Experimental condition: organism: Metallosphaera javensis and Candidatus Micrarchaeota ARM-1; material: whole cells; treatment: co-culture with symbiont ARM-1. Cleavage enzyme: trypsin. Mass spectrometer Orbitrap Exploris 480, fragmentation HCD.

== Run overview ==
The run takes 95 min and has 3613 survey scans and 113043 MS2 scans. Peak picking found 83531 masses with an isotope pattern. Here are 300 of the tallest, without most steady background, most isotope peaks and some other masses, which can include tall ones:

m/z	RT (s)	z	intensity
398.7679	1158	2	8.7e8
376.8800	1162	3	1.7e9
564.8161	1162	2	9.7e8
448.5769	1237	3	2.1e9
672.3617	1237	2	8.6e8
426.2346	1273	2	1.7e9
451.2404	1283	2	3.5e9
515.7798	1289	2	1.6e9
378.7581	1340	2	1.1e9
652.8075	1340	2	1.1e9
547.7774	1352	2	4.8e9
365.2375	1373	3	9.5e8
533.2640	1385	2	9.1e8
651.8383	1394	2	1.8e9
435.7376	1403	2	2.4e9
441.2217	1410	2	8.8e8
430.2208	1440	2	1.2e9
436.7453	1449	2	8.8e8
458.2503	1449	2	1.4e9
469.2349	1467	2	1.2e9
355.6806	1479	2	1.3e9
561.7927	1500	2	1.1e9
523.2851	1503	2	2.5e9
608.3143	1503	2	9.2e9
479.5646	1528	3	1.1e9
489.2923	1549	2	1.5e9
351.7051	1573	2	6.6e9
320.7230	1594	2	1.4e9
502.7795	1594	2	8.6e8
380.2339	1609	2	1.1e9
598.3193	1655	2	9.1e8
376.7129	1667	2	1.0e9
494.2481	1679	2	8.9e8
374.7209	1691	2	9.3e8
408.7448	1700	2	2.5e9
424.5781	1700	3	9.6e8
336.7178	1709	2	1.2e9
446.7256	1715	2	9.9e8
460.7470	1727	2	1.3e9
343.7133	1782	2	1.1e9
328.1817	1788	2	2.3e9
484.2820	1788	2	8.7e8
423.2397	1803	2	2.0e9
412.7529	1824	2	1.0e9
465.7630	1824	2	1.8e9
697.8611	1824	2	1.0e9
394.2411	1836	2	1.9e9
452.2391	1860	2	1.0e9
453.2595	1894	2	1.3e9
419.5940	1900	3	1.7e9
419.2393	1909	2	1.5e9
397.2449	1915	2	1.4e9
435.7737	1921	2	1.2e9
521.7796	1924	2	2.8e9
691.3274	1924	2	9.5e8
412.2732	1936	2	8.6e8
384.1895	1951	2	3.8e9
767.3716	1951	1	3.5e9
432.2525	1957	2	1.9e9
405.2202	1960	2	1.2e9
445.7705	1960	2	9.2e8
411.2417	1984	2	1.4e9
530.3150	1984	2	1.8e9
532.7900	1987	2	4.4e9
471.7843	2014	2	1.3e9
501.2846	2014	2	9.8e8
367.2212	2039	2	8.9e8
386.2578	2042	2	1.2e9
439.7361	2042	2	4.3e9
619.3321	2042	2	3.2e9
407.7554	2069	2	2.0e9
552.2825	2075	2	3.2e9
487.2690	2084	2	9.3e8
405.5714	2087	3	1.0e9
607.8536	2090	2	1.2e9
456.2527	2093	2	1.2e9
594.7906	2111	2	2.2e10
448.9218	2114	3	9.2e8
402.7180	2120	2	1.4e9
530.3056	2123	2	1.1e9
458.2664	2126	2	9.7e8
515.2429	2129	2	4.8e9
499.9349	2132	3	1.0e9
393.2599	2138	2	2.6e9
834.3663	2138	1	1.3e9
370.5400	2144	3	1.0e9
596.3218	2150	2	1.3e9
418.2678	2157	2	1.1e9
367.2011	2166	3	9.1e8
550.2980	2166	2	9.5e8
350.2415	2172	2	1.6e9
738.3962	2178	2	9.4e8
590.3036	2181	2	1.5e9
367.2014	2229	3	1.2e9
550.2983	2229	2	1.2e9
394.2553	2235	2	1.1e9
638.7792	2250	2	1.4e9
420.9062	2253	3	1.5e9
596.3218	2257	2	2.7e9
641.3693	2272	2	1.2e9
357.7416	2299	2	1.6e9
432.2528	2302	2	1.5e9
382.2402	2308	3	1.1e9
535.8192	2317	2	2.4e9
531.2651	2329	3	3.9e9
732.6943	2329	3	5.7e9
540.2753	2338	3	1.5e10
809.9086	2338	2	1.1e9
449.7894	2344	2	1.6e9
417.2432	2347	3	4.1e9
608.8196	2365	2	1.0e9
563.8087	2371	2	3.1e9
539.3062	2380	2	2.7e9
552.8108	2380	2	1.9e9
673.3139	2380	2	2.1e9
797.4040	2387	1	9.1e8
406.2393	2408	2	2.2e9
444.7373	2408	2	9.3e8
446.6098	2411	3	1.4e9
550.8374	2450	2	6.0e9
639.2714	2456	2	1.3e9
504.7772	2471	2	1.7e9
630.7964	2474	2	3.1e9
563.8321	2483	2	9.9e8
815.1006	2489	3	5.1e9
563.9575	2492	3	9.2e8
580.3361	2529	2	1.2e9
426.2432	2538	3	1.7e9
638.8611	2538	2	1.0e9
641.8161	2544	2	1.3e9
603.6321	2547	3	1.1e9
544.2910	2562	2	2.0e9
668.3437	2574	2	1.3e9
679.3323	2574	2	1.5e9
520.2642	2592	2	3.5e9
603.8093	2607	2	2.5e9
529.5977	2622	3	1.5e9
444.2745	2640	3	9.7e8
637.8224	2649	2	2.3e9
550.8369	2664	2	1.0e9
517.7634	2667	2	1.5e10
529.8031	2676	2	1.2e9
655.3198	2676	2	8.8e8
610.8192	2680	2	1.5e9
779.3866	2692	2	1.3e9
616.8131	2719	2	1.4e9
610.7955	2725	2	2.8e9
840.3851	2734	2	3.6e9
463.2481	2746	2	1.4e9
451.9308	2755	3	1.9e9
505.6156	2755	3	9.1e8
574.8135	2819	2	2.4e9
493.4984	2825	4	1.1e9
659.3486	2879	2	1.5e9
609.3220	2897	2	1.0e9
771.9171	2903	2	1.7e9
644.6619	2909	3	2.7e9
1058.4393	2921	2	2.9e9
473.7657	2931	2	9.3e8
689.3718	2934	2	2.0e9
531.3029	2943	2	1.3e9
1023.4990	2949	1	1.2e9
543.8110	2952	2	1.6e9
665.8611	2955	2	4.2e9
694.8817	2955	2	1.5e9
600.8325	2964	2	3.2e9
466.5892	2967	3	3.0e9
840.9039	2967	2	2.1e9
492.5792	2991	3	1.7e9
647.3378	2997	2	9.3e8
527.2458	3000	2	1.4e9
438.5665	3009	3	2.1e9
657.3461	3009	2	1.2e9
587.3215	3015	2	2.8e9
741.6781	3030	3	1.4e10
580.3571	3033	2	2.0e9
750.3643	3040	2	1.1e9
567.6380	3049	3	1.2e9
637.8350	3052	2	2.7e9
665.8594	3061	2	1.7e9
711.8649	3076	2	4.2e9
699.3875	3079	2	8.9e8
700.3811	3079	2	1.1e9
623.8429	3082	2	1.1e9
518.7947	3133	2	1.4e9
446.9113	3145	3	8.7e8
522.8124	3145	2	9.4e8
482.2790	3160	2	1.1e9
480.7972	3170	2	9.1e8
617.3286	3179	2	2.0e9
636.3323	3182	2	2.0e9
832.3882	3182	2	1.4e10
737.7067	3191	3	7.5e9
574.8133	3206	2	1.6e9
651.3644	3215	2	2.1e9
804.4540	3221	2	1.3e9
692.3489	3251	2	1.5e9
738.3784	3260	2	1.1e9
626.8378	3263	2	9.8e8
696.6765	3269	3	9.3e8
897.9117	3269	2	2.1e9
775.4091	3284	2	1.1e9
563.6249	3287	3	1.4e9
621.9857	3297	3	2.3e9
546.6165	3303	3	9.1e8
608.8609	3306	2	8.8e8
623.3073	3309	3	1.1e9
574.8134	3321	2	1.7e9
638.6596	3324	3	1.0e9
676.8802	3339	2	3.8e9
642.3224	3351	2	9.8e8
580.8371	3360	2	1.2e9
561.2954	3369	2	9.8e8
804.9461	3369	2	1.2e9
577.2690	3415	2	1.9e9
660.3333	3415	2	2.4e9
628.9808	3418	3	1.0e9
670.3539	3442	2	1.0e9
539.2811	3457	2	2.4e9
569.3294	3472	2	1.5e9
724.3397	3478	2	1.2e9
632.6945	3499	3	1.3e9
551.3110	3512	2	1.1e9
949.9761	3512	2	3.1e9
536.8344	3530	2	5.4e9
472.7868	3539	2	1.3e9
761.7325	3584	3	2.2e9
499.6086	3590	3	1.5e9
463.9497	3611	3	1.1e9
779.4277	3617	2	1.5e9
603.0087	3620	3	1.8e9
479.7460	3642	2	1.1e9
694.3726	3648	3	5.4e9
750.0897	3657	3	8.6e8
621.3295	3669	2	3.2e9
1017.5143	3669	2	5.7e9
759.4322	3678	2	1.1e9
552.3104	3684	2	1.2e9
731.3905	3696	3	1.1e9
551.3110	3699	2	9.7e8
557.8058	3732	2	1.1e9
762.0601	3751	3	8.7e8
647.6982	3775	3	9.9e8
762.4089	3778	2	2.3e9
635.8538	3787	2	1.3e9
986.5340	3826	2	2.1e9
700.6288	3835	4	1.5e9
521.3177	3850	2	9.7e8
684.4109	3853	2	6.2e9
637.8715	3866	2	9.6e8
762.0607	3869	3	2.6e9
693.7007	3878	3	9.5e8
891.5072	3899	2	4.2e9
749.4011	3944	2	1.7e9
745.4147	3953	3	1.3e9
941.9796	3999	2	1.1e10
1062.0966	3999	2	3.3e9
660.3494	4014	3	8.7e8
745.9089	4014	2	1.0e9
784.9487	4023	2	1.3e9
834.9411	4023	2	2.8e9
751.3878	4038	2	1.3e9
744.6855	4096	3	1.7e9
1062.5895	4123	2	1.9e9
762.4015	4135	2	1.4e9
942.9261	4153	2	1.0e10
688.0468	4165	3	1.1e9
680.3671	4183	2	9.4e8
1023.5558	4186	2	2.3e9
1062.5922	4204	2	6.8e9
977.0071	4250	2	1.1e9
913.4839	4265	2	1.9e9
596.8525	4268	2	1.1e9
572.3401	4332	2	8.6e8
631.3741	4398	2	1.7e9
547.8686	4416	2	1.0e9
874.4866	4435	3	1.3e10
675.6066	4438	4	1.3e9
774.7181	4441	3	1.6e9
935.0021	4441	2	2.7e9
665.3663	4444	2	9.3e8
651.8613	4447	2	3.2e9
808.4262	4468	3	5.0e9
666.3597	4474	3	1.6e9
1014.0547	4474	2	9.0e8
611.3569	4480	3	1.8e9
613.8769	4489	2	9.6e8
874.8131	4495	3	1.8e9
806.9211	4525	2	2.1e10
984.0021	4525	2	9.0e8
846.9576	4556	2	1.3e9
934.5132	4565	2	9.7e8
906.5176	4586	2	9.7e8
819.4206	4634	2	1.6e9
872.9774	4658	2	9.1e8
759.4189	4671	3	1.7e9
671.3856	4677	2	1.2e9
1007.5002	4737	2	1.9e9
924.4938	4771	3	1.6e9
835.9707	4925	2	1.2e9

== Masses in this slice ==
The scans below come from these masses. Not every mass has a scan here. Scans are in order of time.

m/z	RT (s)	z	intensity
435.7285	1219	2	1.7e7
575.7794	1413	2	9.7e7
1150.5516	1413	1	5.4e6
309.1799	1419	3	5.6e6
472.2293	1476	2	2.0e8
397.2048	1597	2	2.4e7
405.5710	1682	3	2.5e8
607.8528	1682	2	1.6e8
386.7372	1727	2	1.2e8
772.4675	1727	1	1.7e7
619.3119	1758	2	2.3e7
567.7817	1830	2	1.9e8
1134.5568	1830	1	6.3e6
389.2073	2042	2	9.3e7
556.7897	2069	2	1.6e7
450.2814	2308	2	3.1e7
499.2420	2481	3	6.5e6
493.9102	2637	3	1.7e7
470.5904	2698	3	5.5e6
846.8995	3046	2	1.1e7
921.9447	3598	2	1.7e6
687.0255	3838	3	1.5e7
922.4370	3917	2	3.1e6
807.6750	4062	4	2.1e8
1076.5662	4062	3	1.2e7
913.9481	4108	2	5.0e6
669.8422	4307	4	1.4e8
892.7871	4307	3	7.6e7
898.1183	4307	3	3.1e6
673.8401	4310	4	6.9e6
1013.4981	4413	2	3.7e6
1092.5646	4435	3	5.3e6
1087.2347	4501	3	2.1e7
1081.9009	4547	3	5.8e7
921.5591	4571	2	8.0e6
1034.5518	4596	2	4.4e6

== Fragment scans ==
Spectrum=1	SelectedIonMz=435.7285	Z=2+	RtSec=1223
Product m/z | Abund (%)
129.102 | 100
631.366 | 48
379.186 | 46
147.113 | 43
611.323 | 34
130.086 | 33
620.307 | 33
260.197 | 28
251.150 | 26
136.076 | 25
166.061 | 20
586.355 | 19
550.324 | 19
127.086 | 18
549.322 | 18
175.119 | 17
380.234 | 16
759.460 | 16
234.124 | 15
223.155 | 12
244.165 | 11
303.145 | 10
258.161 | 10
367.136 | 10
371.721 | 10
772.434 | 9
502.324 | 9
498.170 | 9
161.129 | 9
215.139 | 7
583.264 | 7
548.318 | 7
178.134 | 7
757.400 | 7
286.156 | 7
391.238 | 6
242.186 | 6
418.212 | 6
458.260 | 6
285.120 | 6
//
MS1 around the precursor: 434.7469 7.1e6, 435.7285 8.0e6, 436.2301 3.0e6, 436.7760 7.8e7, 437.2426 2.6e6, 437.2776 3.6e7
Peak annotations: 129.102 (y1-18), 130.086 (y1-17), 147.113 (y1), 223.155 (a2), 242.186 (y2-18), 251.150 (b2), 260.197 (y2), 367.136 (internal HGGD), 379.186 (y7^2), 391.238 (y3), 620.307 (y6)
First choice: LHGGDMLK (99%)

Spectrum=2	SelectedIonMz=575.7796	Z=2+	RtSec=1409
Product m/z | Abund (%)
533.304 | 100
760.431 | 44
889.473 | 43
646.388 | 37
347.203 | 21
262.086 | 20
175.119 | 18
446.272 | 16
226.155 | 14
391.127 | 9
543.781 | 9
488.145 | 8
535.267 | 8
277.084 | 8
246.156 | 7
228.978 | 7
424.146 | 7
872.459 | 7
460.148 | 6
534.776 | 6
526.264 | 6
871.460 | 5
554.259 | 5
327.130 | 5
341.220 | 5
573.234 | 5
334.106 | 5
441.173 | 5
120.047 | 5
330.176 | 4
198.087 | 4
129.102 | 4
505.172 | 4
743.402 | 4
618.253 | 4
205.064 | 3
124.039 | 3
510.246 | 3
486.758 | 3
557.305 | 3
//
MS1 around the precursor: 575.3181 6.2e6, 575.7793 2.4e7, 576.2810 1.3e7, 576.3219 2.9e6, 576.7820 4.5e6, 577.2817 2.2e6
Peak annotations: 175.119 (y1), 198.087 (b3-64), 205.064 (internal GM(+15.99)), 246.156 (y2), 262.086 (b3), 277.084 (internal M(+15.99)E), 327.130 (b4-64), 330.176 (y3-17), 334.106 (internal GM(+15.99)E), 347.203 (y3), 391.127 (b4), 441.173 (b5-64), 446.272 (y4), 488.145 (b5-17), 505.172 (b5), 510.246 (y9-17^2), 533.304 (y5), 543.781 (precursor-64^2), 554.259 (b6-64), 618.253 (b6), 646.388 (y6), 743.402 (y7-17), 760.431 (y7), 871.460 (y8-18), 889.473 (y8)
First choice: GGM(+15.99)ENISVTAR (99%)

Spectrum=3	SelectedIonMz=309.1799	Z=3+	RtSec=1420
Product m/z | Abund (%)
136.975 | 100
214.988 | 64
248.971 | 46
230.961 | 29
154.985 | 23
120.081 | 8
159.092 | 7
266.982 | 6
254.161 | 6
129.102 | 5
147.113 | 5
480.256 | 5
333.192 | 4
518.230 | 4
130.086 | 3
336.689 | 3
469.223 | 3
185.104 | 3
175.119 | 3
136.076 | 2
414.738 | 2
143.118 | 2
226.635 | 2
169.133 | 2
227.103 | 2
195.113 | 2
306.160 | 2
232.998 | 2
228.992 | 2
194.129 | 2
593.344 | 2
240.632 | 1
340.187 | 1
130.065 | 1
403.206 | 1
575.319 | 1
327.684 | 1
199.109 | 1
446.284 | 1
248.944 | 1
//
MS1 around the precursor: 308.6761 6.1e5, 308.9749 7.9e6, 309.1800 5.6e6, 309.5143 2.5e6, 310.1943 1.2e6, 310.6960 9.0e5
Peak annotations: 129.102 (y1-18), 130.086 (y1-17), 147.113 (y1), 159.092 (immonium W), 240.632 (b4^2), 254.161 (b2), 327.684 (y5-18^2), 333.192 (y2), 336.689 (y5^2), 414.738 (y6^2), 480.256 (b4), 575.319 (y4), 593.344 (b5)
First choice: PRPEIWK (90%)

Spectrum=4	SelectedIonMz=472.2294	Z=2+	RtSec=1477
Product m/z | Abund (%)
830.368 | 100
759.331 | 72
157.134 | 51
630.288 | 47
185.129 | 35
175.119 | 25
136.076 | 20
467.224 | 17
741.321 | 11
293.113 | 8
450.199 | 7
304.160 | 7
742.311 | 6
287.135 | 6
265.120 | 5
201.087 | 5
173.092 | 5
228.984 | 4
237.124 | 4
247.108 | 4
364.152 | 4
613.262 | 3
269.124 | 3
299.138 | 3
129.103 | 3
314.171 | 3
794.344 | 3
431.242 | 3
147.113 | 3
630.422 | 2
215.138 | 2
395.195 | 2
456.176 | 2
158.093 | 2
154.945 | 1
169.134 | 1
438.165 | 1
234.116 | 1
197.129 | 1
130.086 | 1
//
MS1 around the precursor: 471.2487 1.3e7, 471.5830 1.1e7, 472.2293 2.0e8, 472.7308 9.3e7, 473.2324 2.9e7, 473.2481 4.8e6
Peak annotations: 136.076 (immonium Y), 157.134 (a2), 158.093 (y1-17), 173.092 (internal AE-28), 175.119 (y1), 185.129 (b2), 201.087 (internal AE), 265.120 (internal EY-28), 287.135 (y2-17), 293.113 (internal EY), 304.160 (y2), 314.171 (b3), 364.152 (internal AEY), 438.165 (internal EYY-18), 450.199 (y3-17), 456.176 (internal EYY), 467.224 (y3), 613.262 (y4-17), 630.288 (y4), 741.321 (y5-18), 742.311 (y5-17), 759.331 (y5), 830.368 (y6)
First choice: IAEYYER (65%); or LAEYYER (35%)

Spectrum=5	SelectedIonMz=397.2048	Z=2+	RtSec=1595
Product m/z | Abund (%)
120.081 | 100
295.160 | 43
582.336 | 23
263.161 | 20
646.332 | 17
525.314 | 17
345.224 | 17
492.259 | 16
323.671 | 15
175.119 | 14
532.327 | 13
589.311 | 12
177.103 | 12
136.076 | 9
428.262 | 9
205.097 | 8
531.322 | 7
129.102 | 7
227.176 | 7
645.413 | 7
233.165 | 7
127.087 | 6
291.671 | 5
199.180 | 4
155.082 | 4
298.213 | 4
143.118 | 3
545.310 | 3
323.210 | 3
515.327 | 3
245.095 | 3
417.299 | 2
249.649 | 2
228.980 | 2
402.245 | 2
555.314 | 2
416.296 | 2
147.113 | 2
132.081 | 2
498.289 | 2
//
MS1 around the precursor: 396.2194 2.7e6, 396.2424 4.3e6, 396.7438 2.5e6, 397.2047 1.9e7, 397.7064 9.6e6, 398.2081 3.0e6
Peak annotations: 120.081 (immonium F), 127.087 (internal GP-28), 155.082 (internal GP), 175.119 (y1), 177.103 (a2), 205.097 (b2), 245.095 (internal PM(+15.99)), 263.161 (y5-64^2), 291.671 (y6-64^2), 295.160 (y5^2), 323.671 (y6^2), 345.224 (y3), 428.262 (y4-64), 492.259 (y4), 525.314 (y5-64), 582.336 (y6-64), 589.311 (y5), 646.332 (y6)
First choice: FGPM(+15.99)GIR (99%)

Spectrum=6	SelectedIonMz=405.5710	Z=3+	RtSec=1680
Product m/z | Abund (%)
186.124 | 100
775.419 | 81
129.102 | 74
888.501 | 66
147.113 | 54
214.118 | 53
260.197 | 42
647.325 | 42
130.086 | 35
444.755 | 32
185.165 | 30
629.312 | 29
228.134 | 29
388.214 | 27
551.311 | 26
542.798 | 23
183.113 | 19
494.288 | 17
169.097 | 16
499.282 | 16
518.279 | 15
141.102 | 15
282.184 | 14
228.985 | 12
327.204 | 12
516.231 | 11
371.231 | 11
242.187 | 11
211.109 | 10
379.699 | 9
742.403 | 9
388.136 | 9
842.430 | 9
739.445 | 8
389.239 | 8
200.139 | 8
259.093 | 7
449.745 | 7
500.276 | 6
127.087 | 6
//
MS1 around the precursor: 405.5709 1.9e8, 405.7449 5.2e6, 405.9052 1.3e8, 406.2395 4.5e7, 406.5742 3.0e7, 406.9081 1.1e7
Peak annotations: nothing assigned
First choice: not identified

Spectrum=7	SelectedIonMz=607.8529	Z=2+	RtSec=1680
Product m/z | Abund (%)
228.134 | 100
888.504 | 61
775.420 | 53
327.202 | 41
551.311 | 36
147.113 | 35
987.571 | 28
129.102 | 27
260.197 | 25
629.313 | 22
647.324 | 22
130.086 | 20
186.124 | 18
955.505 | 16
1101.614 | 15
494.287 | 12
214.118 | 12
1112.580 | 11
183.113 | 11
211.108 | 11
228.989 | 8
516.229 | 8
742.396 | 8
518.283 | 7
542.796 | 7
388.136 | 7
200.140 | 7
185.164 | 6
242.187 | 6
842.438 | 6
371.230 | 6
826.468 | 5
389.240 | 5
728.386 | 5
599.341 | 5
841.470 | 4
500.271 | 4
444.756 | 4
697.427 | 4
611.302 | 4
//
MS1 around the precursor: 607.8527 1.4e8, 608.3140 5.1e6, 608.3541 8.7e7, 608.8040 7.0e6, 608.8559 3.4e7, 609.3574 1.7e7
Peak annotations: nothing assigned
First choice: no confident match

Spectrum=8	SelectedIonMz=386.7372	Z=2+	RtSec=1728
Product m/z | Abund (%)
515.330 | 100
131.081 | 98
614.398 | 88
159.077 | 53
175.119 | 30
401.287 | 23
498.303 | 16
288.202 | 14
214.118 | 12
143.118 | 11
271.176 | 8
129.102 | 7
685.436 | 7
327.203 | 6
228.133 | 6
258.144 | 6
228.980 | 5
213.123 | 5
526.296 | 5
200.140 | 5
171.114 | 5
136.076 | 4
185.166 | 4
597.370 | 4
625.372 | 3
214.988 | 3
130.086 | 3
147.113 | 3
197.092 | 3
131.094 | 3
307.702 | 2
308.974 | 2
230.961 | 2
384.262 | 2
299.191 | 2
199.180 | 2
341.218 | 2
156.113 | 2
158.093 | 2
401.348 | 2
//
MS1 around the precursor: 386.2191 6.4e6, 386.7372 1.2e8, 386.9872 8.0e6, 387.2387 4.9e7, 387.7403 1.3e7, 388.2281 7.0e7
Peak annotations: 131.081 (a2), 143.118 (internal AV-28), 158.093 (y1-17), 159.077 (b2), 171.114 (internal AV), 175.119 (y1), 200.140 (internal NL-28), 214.118 (internal VN), 228.133 (internal NL), 258.144 (b3), 271.176 (y2-17), 288.202 (y2), 299.191 (y5-17^2), 307.702 (y5^2), 327.203 (internal VNL), 341.218 (internal NLI), 384.262 (y3-17), 401.287 (y3), 498.303 (y4-17), 515.330 (y4), 597.370 (y5-17), 614.398 (y5), 685.436 (y6)
First choice: SAVNLIR (95%)

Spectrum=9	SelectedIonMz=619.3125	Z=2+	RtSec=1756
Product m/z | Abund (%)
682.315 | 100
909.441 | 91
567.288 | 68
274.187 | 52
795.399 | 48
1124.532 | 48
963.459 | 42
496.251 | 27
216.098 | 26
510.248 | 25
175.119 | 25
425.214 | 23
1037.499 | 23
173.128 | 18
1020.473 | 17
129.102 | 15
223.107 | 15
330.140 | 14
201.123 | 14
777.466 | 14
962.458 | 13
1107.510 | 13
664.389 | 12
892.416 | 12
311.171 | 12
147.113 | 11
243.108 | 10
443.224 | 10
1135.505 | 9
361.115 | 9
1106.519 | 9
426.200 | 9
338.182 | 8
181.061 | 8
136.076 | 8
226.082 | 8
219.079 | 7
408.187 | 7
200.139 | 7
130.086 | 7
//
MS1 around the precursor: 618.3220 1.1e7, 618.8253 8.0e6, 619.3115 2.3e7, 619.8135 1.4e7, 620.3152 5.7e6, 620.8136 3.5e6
Peak annotations: 136.076 (immonium Y), 173.128 (a2), 175.119 (y1), 201.123 (b2), 216.098 (internal SQ), 243.108 (internal QN), 311.171 (b3-18), 330.140 (internal SQN), 338.182 (y2), 408.187 (y3-17), 425.214 (y3), 426.200 (b4-17), 443.224 (b4), 496.251 (y4), 510.248 (y9-18^2), 567.288 (y5), 682.315 (y6), 795.399 (y7), 892.416 (y8-17), 909.441 (y8), 1020.473 (y9-17), 1037.499 (y9), 1106.519 (y10-18), 1107.510 (y10-17), 1124.532 (y10)
First choice: ISQNLDAASYR (99%)

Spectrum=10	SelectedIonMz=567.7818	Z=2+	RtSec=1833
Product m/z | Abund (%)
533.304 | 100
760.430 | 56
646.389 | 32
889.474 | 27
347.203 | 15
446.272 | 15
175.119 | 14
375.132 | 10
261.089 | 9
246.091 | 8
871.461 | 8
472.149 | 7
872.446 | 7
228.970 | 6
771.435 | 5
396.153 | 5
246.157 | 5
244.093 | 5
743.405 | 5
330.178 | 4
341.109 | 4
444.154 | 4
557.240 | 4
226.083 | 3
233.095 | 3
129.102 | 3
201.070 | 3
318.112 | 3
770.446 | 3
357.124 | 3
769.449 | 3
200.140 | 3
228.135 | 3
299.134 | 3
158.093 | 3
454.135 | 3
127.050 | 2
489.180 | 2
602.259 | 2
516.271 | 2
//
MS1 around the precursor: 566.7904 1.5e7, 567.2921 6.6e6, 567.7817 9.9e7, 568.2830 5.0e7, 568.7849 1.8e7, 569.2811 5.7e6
Against scan 2, this peptide measures about 16.00 Da lighter. Shared peaks include scan 2's y1, y2, y3, y4, y5, y6, y7 and y8. Moved by the same mass: scan 2's b3 to 246.091, b4 to 375.132, b5 to 489.180, b6 to 602.259.
Peak annotations: 158.093 (y1-17), 175.119 (y1), 200.140 (internal NI-28), 226.083 (internal EN-18), 228.135 (internal NI), 233.095 (internal ME-28), 244.093 (internal EN), 246.091 (b3), 246.157 (y2), 261.089 (internal ME), 318.112 (internal GME), 330.178 (y3-17), 347.203 (y3), 357.124 (b4-18), 375.132 (b4), 446.272 (y4), 472.149 (b5-17), 489.180 (b5), 533.304 (y5), 602.259 (b6), 646.389 (y6), 743.405 (y7-17), 760.430 (y7), 871.461 (y8-18), 872.446 (y8-17), 889.474 (y8)
First choice: GGMENISVTAR (99%)

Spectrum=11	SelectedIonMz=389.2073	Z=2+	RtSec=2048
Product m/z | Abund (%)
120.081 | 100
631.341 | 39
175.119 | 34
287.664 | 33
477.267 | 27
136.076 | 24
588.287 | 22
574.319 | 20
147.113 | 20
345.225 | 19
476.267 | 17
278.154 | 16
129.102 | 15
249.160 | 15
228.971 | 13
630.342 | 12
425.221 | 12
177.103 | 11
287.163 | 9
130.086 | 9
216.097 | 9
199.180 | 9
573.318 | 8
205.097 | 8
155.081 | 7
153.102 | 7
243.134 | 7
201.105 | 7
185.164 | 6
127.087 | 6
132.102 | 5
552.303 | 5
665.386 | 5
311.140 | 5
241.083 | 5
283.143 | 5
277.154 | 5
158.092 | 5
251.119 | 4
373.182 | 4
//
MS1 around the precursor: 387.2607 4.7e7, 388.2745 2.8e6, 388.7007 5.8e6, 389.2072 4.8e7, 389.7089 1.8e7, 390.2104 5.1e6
Compared with scan 5, this peptide measures about 16.00 Da lighter. Shared peaks include that scan's b2, y1 and y3. Shifted by that mass, divided by the ion's charge: that scan's y4 to 476.267, y5 to 573.318, y5^2 to 287.163, y6 to 630.342.
Peak annotations: 120.081 (immonium F), 158.092 (y1-17), 175.119 (y1), 177.103 (a2), 205.097 (b2), 287.163 (y5^2), 345.225 (y3), 476.267 (y4), 573.318 (y5), 630.342 (y6)
First choice: FGPMGIR (98%)

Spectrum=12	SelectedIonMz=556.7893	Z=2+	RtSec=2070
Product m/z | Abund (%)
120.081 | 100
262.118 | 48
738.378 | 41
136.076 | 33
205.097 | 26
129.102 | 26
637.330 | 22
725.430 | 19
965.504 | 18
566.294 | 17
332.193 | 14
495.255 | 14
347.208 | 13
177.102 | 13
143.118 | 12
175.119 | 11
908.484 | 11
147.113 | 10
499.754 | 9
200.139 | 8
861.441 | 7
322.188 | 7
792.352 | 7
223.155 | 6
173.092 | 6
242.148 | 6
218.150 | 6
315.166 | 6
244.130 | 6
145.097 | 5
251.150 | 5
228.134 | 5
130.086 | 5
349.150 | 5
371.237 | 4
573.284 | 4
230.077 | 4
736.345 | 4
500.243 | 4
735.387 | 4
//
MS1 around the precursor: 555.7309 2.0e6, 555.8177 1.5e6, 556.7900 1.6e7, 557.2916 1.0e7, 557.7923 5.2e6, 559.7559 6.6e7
Peak annotations: 120.081 (immonium F), 129.102 (y1-18), 130.086 (y1-17), 136.076 (immonium Y), 145.097 (internal TA-28), 147.113 (y1), 173.092 (internal TA), 177.102 (a2), 200.139 (y2-18), 205.097 (b2), 218.150 (y2), 228.134 (internal GGL), 244.130 (internal TAA), 262.118 (b3), 315.166 (y3-17), 332.193 (y3), 349.150 (internal AYN), 495.255 (y4), 566.294 (y5), 637.330 (y6), 738.378 (y7), 908.484 (y9), 965.504 (y10)
First choice: FGGLTAAYNAK (99%)

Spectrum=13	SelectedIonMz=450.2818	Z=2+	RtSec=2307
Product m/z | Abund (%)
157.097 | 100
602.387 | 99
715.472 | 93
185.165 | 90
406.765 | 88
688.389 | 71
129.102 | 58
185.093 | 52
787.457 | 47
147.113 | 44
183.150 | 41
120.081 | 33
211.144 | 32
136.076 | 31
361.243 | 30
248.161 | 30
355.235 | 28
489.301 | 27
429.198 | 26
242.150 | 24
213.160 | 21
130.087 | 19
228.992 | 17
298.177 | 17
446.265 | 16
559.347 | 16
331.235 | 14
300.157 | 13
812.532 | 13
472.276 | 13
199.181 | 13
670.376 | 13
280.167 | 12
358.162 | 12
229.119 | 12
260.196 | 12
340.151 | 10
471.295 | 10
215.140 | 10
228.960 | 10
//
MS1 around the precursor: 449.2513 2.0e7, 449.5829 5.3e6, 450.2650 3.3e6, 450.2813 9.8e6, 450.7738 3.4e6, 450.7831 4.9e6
Peak annotations: 129.102 (y1-18), 130.087 (y1-17), 147.113 (y1), 157.097 (a2), 183.150 (internal PL-28), 185.093 (b2), 211.144 (internal PL), 215.140 (internal LT), 242.150 (internal LQ), 248.161 (y2), 280.167 (b3-18), 298.177 (b3), 355.235 (internal LLQ), 361.243 (y3), 406.765 (y7^2), 471.295 (y4-18), 472.276 (y4-17), 489.301 (y4), 602.387 (y5), 715.472 (y6), 812.532 (y7)
First choice: SPLLQLTK (99%)

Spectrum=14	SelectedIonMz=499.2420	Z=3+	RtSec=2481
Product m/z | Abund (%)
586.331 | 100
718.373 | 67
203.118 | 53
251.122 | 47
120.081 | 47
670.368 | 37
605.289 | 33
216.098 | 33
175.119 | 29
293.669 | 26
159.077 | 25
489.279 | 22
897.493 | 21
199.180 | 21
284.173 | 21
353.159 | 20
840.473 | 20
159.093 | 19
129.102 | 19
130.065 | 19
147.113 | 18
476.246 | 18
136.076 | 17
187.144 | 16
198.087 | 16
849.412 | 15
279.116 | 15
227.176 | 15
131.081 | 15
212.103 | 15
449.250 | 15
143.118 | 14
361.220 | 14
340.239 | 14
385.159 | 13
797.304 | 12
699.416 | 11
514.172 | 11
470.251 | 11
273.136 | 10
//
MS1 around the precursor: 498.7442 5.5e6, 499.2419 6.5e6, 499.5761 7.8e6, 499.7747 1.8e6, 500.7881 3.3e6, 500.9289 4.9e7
Peak annotations: 159.093 (immonium W), 175.119 (y1), 293.669 (y5^2), 489.279 (y4), 514.172 (b4), 586.331 (y5), 699.416 (y6), 797.304 (b6)
First choice: M(+15.99)DNHPWLPNISR (90%)

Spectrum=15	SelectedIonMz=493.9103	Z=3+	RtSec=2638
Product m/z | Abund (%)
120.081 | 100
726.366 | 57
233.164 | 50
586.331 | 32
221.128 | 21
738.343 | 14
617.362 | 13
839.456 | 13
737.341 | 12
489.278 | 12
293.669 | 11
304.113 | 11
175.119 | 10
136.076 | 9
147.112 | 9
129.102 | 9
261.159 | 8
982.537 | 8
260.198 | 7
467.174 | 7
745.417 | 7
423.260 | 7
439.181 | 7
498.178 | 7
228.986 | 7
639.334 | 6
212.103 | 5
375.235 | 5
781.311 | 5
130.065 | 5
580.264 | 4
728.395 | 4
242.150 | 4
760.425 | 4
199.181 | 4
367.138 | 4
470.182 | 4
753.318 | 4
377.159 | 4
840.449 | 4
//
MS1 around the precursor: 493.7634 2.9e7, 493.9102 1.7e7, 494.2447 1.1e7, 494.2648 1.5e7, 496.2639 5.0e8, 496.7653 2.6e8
Relative to scan 14, the neutral mass is about 16.00 Da lighter. Shared peaks include scan 14's y1, y4, y5 and y5^2. Shifted by that mass: scan 14's b4 to 498.178, b6 to 781.311.
Peak annotations: 175.119 (y1), 293.669 (y5^2), 375.235 (y3), 470.182 (a4), 489.278 (y4), 498.178 (b4), 586.331 (y5), 753.318 (a6), 781.311 (b6)
First choice: MDNHPWLPNISR (99%)

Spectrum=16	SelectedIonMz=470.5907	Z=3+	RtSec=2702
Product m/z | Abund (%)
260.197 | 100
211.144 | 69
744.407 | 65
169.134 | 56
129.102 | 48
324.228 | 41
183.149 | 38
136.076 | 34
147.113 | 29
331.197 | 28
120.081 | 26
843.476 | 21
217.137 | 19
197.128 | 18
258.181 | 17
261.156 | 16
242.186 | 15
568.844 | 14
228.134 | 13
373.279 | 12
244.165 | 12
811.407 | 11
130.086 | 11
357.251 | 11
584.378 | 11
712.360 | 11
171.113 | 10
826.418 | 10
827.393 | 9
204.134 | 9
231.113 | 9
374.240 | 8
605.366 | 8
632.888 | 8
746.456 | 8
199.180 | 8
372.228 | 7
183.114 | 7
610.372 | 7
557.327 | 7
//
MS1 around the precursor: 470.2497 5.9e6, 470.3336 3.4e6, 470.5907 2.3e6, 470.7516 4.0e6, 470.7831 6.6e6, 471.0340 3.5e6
Peak annotations: 217.137 (a2), 811.407 (y7)
First choice: MILGAISDIHSPR (60%); or something else (40%)

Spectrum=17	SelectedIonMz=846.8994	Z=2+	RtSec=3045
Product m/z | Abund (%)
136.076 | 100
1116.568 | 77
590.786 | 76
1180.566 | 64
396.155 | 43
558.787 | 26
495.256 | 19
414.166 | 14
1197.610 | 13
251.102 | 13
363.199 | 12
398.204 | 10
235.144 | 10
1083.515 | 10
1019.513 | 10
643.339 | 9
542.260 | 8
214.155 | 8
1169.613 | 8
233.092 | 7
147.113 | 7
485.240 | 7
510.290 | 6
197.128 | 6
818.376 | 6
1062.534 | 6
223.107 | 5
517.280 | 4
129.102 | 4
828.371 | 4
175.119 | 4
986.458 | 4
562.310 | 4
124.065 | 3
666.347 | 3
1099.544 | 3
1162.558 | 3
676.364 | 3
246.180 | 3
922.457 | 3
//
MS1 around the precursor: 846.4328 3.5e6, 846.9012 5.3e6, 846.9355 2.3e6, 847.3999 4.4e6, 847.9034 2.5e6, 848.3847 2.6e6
Peak annotations: 136.076 (immonium Y), 175.119 (y1), 197.128 (internal VP), 223.107 (a2), 233.092 (b2-18), 251.102 (b2), 363.199 (y3), 396.155 (b3-18), 414.166 (b3), 542.260 (y9^2), 558.787 (y10-64^2), 590.786 (y10^2), 676.364 (y6), 922.457 (y8-64), 986.458 (y8), 1019.513 (y9-64), 1083.515 (y9), 1116.568 (y10-64), 1162.558 (y10-18), 1180.566 (y10)
First choice: YSYVPPYM(+15.99)VVDTSR (99%)

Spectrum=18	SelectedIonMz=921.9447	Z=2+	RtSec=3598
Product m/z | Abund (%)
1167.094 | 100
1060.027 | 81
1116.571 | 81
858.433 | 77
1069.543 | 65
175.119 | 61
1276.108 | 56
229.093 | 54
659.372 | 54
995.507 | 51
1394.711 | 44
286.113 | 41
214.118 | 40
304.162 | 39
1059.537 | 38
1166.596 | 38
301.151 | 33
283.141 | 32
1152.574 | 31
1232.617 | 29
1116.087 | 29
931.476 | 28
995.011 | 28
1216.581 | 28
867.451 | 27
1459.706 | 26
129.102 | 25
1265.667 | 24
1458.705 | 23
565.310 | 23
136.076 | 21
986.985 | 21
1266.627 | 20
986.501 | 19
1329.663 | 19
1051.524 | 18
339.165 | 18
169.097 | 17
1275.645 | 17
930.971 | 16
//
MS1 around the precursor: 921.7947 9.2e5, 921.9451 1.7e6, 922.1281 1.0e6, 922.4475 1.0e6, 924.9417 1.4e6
Peak annotations: 136.076 (immonium Y), 175.119 (y1), 229.093 (b2), 286.113 (b3), 565.310 (y4), 1051.524 (y9-18), 1069.543 (y9), 1152.574 (y10-64), 1216.581 (y10), 1265.667 (y11-64), 1329.663 (y11), 1394.711 (y12-64), 1458.705 (y12), 1459.706 (y12 M+1)
First choice: NNGVELM(+15.99)GSNFVNYLR (99%)

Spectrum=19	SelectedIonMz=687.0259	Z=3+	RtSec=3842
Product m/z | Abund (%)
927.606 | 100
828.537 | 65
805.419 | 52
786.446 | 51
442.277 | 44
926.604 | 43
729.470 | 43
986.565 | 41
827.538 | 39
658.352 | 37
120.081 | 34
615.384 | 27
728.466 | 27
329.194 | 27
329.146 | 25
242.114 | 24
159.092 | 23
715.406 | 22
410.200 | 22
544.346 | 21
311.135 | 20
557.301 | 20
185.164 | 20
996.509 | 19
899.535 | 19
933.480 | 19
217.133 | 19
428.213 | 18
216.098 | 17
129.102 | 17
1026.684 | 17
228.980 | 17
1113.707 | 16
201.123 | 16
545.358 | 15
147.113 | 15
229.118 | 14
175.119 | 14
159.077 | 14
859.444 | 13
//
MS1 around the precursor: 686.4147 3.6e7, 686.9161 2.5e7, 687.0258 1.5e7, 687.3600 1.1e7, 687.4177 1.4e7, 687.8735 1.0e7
Peak annotations: 120.081 (immonium F), 159.092 (immonium W), 175.119 (y1), 329.194 (y3), 442.277 (y4), 557.301 (y5), 658.352 (y6), 805.419 (y7), 933.480 (y8)
First choice: QNKVEWIDLQFTDLPGR (90%)

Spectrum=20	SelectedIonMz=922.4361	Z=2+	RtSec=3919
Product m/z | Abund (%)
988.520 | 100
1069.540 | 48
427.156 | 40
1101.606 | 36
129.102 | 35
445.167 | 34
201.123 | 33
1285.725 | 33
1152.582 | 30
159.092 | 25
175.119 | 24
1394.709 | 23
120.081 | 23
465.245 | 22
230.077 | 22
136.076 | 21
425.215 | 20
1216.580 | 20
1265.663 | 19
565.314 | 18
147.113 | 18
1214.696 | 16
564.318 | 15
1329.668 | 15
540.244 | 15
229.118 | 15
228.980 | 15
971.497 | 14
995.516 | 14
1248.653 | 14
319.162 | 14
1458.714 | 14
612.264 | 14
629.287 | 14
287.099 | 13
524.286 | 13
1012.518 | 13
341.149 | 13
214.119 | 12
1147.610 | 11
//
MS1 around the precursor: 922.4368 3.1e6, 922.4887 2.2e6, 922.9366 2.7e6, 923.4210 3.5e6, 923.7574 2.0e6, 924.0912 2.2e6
Against scan 18, the neutral mass is about 0.98 Da heavier. Shared peaks include scan 18's y1, y4, y9, y10, y11 and y12. Moved by the same mass: scan 18's b2 to 230.077, b3 to 287.099.
Peak annotations: 120.081 (immonium F), 136.076 (immonium Y), 175.119 (y1), 230.077 (b2), 287.099 (b3), 565.314 (y4), 1012.518 (y8), 1069.540 (y9), 1152.582 (y10-64), 1216.580 (y10), 1265.663 (y11-64), 1329.668 (y11), 1394.709 (y12-64), 1458.714 (y12)
First choice: NN(+0.98)GVELM(+15.99)GSNFVNYLR (75%); or N(+0.98)NGVELM(+15.99)GSNFVNYLR (10%); or something else (15%)

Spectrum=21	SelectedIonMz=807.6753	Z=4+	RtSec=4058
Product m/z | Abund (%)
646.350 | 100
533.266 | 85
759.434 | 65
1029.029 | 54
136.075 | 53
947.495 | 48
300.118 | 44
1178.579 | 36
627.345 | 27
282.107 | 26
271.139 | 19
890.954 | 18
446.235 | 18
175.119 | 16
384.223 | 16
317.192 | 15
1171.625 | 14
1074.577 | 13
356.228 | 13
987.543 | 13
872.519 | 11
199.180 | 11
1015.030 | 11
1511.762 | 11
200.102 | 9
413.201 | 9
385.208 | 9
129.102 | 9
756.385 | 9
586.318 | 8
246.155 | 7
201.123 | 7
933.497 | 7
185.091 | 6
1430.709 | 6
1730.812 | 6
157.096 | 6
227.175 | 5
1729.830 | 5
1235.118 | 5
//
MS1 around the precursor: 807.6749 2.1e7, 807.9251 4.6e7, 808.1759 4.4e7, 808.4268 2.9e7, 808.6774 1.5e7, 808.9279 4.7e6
Peak annotations: 136.075 (immonium Y), 157.096 (internal PS-28), 175.119 (y1), 185.091 (internal PS), 199.180 (internal IL-28), 200.102 (b3), 201.123 (internal IS), 227.175 (internal IL), 246.155 (y2), 271.139 (b4), 282.107 (internal PSD-18), 300.118 (internal PSD), 317.192 (y3), 356.228 (a5), 384.223 (b5), 413.201 (internal PSDI), 446.235 (y4), 533.266 (y5), 586.318 (y11^2), 627.345 (b7), 646.350 (y6), 756.385 (b14^2), 759.434 (y7), 872.519 (y8), 890.954 (b17^2), 947.495 (b18^2), 987.543 (y9), 1029.029 (b19^2), 1074.577 (y10), 1171.625 (y11), 1178.579 (b22^2), 1235.118 (b23^2), 1511.762 (b14)
First choice: AGAALKDPEFVQFHPTALYPSDILISEAAR (99%)

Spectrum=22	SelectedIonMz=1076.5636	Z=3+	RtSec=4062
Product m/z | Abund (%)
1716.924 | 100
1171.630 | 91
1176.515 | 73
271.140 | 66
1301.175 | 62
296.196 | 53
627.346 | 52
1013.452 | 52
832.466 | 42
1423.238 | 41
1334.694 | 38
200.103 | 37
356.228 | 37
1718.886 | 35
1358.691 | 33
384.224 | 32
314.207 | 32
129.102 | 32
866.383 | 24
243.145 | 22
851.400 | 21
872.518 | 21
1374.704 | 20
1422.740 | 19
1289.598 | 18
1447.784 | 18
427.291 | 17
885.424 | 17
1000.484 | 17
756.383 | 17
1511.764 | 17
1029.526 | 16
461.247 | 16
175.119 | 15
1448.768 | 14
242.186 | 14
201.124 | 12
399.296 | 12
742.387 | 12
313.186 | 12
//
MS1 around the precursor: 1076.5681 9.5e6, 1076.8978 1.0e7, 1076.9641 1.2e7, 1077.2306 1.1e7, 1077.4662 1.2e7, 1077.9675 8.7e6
The same neutral mass as scan 21, in a different charge state and at about the same time. Recurring here: scan 21's b4, b5, b7, b14, b14^2, y1, y8 and y11.
Peak annotations: 175.119 (y1), 200.103 (b3), 201.124 (internal IS), 242.186 (internal LK), 243.145 (a4), 271.140 (b4), 296.196 (internal LIS-18), 313.186 (internal GAAL), 314.207 (internal LIS), 356.228 (a5), 384.224 (b5), 427.291 (internal ILIS), 627.346 (b7), 756.383 (b14^2), 872.518 (y8), 1171.630 (y11), 1301.175 (y23^2), 1334.694 (y12), 1358.691 (y24^2), 1374.704 (b13), 1422.740 (y25^2), 1423.238 (y25^2 M+1), 1447.784 (y13), 1511.764 (b14), 1716.924 (y16)
First choice: AGAALKDPEFVQFHPTALYPSDILISEAAR (90%)

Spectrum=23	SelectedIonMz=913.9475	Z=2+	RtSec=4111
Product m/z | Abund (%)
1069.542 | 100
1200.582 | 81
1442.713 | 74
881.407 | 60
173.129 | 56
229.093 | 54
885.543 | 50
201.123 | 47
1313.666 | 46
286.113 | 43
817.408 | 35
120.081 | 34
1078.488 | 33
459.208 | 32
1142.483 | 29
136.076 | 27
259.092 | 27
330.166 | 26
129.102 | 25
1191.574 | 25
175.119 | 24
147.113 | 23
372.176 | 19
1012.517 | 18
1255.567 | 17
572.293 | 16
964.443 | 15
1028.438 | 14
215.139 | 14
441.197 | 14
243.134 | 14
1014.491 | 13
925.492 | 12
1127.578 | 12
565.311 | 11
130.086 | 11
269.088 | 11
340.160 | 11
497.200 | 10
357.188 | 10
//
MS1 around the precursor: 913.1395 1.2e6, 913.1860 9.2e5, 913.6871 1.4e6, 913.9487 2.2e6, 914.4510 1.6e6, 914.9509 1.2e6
Against scan 18, the neutral mass is about 15.99 Da lighter. The peaks in common include scan 18's b2, b3, y1, y4 and y9. Shifted by that mass: that scan's y10 to 1200.582, y11 to 1313.666, y12 to 1442.713.
Peak annotations: 120.081 (immonium F), 136.076 (immonium Y), 175.119 (y1), 215.139 (internal EL-28), 229.093 (b2), 243.134 (internal EL), 269.088 (b3-17), 286.113 (b3), 497.200 (b5-17), 565.311 (y4), 925.492 (y7), 1012.517 (y8), 1069.542 (y9), 1200.582 (y10), 1313.666 (y11), 1442.713 (y12)
First choice: NNGVELMGSNFVNYLR (99%)
Probable co-eluting peptide: SLEELLNM(+15.99)PM(+15.99)DDFIK/2 at m/z 913.93, with 147.113 (y1), 201.123 (b2), 330.166 (b3), 459.208 (b4), 572.293 (b5), 881.407 (y7), 1028.438 (y8), 1142.483 (y9), 1255.567 (y10)

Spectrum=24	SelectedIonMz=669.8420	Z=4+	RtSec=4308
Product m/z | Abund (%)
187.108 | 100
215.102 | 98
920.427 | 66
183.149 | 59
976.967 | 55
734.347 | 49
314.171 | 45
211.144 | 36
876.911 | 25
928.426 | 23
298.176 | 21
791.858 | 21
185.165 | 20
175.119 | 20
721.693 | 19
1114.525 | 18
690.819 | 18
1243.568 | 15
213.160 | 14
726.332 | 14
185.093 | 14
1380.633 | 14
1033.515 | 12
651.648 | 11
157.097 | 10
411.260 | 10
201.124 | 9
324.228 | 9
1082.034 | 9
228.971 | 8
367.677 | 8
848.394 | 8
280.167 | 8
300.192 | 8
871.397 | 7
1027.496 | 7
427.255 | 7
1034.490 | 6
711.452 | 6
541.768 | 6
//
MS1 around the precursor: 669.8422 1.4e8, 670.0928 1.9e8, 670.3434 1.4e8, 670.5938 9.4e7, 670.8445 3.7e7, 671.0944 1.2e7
Peak annotations: 157.097 (internal VG), 175.119 (y1), 183.149 (internal PI-28), 185.093 (internal SP), 185.165 (internal VL-28), 187.108 (a2), 201.124 (internal LS), 211.144 (internal PI), 213.160 (internal VL), 215.102 (b2), 280.167 (internal LSP-18), 298.176 (internal LSP), 300.192 (internal VLS), 314.171 (b3), 324.228 (internal PIL), 367.677 (y6^2), 411.260 (internal LSPI), 427.255 (b4), 651.648 (y18^3), 690.819 (y12^2), 721.693 (y20^3), 726.332 (y13^2), 734.347 (y6), 791.858 (y14^2), 848.394 (y15^2), 871.397 (y7), 876.911 (y16^2), 920.427 (y17^2), 928.426 (y8), 976.967 (y18^2), 1027.496 (y9), 1033.515 (y19^2), 1082.034 (y20^2), 1114.525 (y10), 1243.568 (y11), 1380.633 (y12)
First choice: DVVLSPILSGIMAHESVGHPFEADR (99%)

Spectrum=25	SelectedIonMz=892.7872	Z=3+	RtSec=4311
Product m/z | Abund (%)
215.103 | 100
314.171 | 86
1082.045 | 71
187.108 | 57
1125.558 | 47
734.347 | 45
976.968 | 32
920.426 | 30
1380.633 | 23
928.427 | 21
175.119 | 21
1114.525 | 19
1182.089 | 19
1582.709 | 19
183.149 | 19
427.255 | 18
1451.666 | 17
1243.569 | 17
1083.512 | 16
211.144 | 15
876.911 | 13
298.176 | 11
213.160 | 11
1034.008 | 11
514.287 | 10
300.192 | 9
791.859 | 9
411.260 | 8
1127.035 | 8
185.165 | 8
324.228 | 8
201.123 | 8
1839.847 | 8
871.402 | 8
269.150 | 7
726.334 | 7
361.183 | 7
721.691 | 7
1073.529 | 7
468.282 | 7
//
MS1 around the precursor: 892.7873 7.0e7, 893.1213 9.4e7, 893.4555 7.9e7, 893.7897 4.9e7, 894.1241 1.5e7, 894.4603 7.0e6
The same neutral mass as scan 24, at another charge and at about the same time. Shared peaks include scan 24's y11, y12, y13^2, y14^2, y16^2, y17^2, y18^2 and y20^2.
Peak annotations: 175.119 (y1), 183.149 (internal PI-28), 185.165 (internal VL-28), 187.108 (a2), 201.123 (internal LS), 211.144 (internal PI), 213.160 (internal VL), 215.103 (b2), 298.176 (internal LSP), 300.192 (internal VLS), 314.171 (b3), 324.228 (internal PIL), 361.183 (y3), 411.260 (internal LSPI), 427.255 (b4), 468.282 (internal PILSG), 514.287 (b5), 726.334 (y13^2), 734.347 (y6), 791.859 (y14^2), 871.402 (y7), 876.911 (y16^2), 920.426 (y17^2), 928.427 (y8), 976.968 (y18^2), 1073.529 (y20-17^2), 1082.045 (y20^2), 1114.525 (y10), 1125.558 (y21^2), 1182.089 (y22^2), 1243.569 (y11), 1380.633 (y12), 1451.666 (y13), 1582.709 (y14), 1839.847 (y17)
First choice: DVVLSPILSGIMAHESVGHPFEADR (99%)

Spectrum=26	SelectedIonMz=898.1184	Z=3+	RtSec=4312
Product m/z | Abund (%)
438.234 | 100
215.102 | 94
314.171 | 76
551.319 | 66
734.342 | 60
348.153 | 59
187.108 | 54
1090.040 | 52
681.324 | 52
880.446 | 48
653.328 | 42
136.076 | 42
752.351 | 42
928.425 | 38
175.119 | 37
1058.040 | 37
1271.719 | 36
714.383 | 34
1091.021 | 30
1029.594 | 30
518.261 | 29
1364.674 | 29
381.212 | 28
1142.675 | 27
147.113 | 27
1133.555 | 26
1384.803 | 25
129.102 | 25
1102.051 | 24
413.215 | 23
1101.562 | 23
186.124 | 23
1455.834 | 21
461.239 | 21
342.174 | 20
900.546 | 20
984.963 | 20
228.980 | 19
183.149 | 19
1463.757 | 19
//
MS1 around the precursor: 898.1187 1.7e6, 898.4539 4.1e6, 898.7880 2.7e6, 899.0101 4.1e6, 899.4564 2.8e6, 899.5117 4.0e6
Against scan 25, this peptide measures about 15.99 Da heavier. Recurring here: that scan's b2, b3, y1, y6 and y8. Moved by the same mass, divided by the ion's charge: scan 25's y18^2 to 984.963, y20^2 to 1090.040, y21^2 to 1133.555.
Peak annotations: 175.119 (y1), 187.108 (a2), 215.102 (b2), 314.171 (b3), 348.153 (internal FEA), 734.342 (y6), 928.425 (y8), 984.963 (y18^2), 1058.040 (y20-64^2), 1090.040 (y20^2), 1133.555 (y21^2)
First choice: DVVLSPILSGIM(+15.99)AHESVGHPFEADR (90%)
Probable co-eluting peptide: NVQALEIELQSQLALK/2 at m/z 899.01, with 147.113 (y1), 342.174 (b3), 413.215 (b4), 900.546 (y8), 1029.594 (y9), 1142.675 (y10), 1271.719 (y11), 1384.803 (y12), 1455.834 (y13)

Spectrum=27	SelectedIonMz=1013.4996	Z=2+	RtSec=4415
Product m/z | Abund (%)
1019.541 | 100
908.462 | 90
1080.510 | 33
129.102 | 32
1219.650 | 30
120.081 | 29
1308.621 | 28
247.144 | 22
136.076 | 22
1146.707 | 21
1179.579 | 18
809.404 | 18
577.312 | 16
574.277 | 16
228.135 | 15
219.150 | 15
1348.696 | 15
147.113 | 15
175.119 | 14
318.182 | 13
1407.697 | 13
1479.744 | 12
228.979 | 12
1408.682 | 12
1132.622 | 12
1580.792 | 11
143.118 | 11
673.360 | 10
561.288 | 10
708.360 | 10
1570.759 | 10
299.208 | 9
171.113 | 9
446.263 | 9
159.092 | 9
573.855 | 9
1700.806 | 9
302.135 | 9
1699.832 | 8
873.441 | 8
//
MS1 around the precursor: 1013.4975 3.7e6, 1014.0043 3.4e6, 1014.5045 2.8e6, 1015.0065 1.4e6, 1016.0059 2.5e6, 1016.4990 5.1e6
Peak annotations: 120.081 (immonium F), 129.102 (y1-18), 136.076 (immonium Y), 143.118 (a2), 147.113 (y1), 171.113 (b2), 228.135 (b3), 577.312 (y5), 908.462 (y8), 1080.510 (y10), 1179.579 (y11), 1308.621 (y12), 1407.697 (y13), 1570.759 (y14)
First choice: GLGVEYVEVGDPFSPDFAK (90%)

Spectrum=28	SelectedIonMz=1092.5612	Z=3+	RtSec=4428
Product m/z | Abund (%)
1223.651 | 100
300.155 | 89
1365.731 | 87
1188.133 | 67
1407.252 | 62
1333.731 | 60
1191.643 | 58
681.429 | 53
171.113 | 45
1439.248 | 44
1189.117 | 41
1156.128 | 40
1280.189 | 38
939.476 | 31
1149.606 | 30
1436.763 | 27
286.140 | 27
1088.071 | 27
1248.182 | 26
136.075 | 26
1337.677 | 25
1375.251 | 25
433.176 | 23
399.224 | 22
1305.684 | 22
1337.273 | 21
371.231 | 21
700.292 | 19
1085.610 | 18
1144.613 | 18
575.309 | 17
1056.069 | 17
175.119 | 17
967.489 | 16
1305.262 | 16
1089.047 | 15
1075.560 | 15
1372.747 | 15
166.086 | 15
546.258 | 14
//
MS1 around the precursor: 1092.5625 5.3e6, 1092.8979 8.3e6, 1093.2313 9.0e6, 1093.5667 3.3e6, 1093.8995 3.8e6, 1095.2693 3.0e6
Peak annotations: 171.113 (b2), 175.119 (y1), 286.140 (internal GEV), 300.155 (b3), 371.231 (a4), 399.224 (b4), 433.176 (internal GEVM(+15.99)), 546.258 (b5), 575.309 (y10^2), 700.292 (b7-17), 939.476 (y8), 967.489 (y17^2), 1056.069 (y19-64^2), 1085.610 (y10-64), 1088.071 (y19^2), 1144.613 (y20^2), 1149.606 (y10), 1156.128 (y21-64^2), 1188.133 (y21^2), 1191.643 (y22-64^2), 1223.651 (y22^2), 1248.182 (y23-64^2), 1280.189 (y23^2), 1305.684 (y12-18), 1333.731 (y25-64^2), 1365.731 (y25^2), 1436.763 (y13), 1439.248 (y26^2)
First choice: IGEVM(+15.99)GNLASIQLRPEDLSSPIAFQM(+15.99)AISR (90%)

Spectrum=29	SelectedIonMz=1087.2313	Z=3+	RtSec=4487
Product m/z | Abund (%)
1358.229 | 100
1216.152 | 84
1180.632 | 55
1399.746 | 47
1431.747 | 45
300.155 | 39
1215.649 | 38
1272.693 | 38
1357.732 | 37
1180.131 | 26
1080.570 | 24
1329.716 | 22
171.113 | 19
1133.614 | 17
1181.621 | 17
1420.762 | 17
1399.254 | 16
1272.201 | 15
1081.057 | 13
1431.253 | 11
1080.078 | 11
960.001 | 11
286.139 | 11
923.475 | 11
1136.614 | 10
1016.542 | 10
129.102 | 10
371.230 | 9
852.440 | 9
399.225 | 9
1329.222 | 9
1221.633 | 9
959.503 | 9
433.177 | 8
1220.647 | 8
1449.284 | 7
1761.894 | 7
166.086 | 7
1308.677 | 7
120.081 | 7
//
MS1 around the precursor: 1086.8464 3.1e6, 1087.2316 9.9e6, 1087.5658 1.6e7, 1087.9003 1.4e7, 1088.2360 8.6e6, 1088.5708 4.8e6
Relative to scan 28, the neutral mass is about 15.99 Da lighter. Recurring here: scan 28's b2, b3 and b4. Moved by the same mass, divided by the ion's charge: scan 28's y8 to 923.475, y10 to 1133.614, y13 to 1420.762, y17^2 to 959.503, y19^2 to 1080.078.
Peak annotations: 120.081 (immonium F), 171.113 (b2), 286.139 (internal GEV), 300.155 (b3), 371.230 (a4), 399.225 (b4), 433.177 (internal GEVM(+15.99)), 852.440 (y7), 923.475 (y8), 959.503 (y17^2), 960.001 (y17^2 M+1), 1080.078 (y19^2), 1133.614 (y10), 1136.614 (y20^2), 1180.131 (y21^2), 1180.632 (y21^2 M+1), 1215.649 (y22^2), 1216.152 (y22^2 M+1), 1220.647 (y11), 1272.201 (y23^2), 1272.693 (y23^2 M+1), 1329.222 (y24^2), 1329.716 (y24^2 M+1), 1357.732 (y25^2), 1358.229 (y25^2 M+1), 1420.762 (y13), 1431.253 (y26^2), 1761.894 (y16)
First choice: IGEVM(+15.99)GNLASIQLRPEDLSSPIAFQMAISR (99%)

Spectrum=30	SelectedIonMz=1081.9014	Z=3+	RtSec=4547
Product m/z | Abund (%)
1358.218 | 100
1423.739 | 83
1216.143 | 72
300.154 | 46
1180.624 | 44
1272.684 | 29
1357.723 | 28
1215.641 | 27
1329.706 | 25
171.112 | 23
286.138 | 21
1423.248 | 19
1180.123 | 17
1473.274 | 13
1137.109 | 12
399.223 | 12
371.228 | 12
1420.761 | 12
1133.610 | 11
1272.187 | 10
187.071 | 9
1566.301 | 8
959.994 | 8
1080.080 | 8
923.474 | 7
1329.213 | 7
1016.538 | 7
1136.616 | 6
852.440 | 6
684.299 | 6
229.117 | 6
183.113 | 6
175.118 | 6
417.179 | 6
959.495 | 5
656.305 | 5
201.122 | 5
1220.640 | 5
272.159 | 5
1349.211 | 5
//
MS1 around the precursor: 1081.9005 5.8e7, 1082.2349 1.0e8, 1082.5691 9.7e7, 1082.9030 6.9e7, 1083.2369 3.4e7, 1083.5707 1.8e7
Against scan 29, this peptide measures about 15.99 Da lighter. Recurring here: scan 29's y13, y17^2, y20^2, y21^2, y22^2, y23^2, y24^2 and y25^2. Shifted by that mass, divided by the ion's charge: scan 29's y26^2 to 1423.248.
Peak annotations: 171.112 (b2), 175.118 (y1), 272.159 (a3), 286.138 (internal GEV), 300.154 (b3), 371.228 (a4), 399.223 (b4), 417.179 (internal GEVM), 684.299 (b7-17), 852.440 (y7), 923.474 (y8), 959.495 (y17^2), 959.994 (b18-18^2), 1133.610 (y10), 1136.616 (y20^2), 1137.109 (y20^2 M+1), 1180.123 (y21^2), 1180.624 (y21^2 M+1), 1215.641 (y22^2), 1216.143 (y22^2 M+1), 1220.640 (y11), 1272.187 (y23^2), 1329.213 (y24^2), 1349.211 (y25-17^2), 1357.723 (y25^2), 1420.761 (y13), 1423.248 (y26^2)
First choice: IGEVMGNLASIQLRPEDLSSPIAFQMAISR (99%)

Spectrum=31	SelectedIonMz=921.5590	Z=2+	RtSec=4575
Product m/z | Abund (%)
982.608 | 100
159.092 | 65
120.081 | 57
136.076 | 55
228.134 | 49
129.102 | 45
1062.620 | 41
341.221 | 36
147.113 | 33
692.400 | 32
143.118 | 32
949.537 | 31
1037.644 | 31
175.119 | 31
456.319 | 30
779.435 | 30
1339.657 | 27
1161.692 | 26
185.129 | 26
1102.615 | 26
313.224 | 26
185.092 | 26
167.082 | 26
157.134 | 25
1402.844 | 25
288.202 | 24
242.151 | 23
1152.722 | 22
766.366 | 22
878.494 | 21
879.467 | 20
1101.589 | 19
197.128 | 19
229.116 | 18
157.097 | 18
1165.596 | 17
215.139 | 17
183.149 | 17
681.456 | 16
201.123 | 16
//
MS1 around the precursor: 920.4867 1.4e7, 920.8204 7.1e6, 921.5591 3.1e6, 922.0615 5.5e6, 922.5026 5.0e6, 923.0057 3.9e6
Peak annotations: 129.102 (a2), 136.076 (immonium Y), 147.113 (y1), 157.097 (b2), 228.134 (b3), 242.151 (internal IAG), 341.221 (internal GAVI), 692.400 (y6), 779.435 (y7), 878.494 (y8), 949.537 (y9), 1062.620 (y10), 1161.692 (y11), 1402.844 (y14)
First choice: VGAVIAGLVIAVSPALTYK (95%)

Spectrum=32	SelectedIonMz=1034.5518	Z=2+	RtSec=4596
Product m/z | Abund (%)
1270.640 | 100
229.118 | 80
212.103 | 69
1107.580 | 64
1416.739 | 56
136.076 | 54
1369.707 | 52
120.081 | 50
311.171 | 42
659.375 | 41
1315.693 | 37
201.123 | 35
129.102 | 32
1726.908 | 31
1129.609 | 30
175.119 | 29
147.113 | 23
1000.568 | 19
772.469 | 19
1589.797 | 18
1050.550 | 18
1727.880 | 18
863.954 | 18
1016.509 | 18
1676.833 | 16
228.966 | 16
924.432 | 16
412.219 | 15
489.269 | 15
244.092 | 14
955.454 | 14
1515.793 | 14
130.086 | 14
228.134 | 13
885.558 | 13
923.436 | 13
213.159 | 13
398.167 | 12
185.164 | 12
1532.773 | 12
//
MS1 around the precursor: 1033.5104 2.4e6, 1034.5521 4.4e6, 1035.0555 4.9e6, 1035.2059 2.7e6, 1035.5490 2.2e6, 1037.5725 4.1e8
Peak annotations: 129.102 (y1-18), 130.086 (y1-17), 147.113 (y1), 201.123 (a2), 229.118 (b2), 311.171 (internal PNV), 412.219 (internal PNVT), 489.269 (y4), 659.375 (y6), 772.469 (y7), 863.954 (y15^2), 1000.568 (y9), 1129.609 (y10), 1315.693 (y11), 1416.739 (y12), 1515.793 (y13), 1726.908 (y15)
First choice: VEIPNVTWEDIIGLDQVK (99%)

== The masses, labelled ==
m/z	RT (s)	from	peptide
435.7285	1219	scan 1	LHGGDMLK
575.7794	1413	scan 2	GGM(+15.99)ENISVTAR
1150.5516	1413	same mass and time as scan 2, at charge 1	GGM(+15.99)ENISVTAR
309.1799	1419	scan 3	PRPEIWK
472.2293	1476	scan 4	IAEYYER (I or L uncertain)
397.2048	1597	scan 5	FGPM(+15.99)GIR
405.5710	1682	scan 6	unknown
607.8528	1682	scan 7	unknown
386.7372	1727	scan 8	SAVNLIR
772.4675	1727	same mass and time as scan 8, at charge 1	SAVNLIR
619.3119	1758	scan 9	ISQNLDAASYR
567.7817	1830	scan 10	GGMENISVTAR
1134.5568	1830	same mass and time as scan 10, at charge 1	GGMENISVTAR
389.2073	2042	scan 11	FGPMGIR
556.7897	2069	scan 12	FGGLTAAYNAK
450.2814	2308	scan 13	SPLLQLTK
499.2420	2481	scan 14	M(+15.99)DNHPWLPNISR
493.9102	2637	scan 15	MDNHPWLPNISR
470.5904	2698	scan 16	MILGAISDIHSPR (uncertain)
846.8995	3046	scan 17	YSYVPPYM(+15.99)VVDTSR
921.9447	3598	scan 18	NNGVELM(+15.99)GSNFVNYLR
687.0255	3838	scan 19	QNKVEWIDLQFTDLPGR
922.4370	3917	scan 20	NN(+0.98)GVELM(+15.99)GSNFVNYLR (uncertain)
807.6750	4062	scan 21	AGAALKDPEFVQFHPTALYPSDILISEAAR
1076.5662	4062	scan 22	AGAALKDPEFVQFHPTALYPSDILISEAAR
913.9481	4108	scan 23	NNGVELMGSNFVNYLR
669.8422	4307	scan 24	DVVLSPILSGIMAHESVGHPFEADR
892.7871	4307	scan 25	DVVLSPILSGIMAHESVGHPFEADR
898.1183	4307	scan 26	DVVLSPILSGIM(+15.99)AHESVGHPFEADR
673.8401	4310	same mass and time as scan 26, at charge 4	DVVLSPILSGIM(+15.99)AHESVGHPFEADR
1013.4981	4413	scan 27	GLGVEYVEVGDPFSPDFAK
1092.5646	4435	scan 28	IGEVM(+15.99)GNLASIQLRPEDLSSPIAFQM(+15.99)AISR
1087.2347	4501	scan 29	IGEVM(+15.99)GNLASIQLRPEDLSSPIAFQMAISR
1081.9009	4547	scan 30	IGEVMGNLASIQLRPEDLSSPIAFQMAISR
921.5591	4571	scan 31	VGAVIAGLVIAVSPALTYK
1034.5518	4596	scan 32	VEIPNVTWEDIIGLDQVK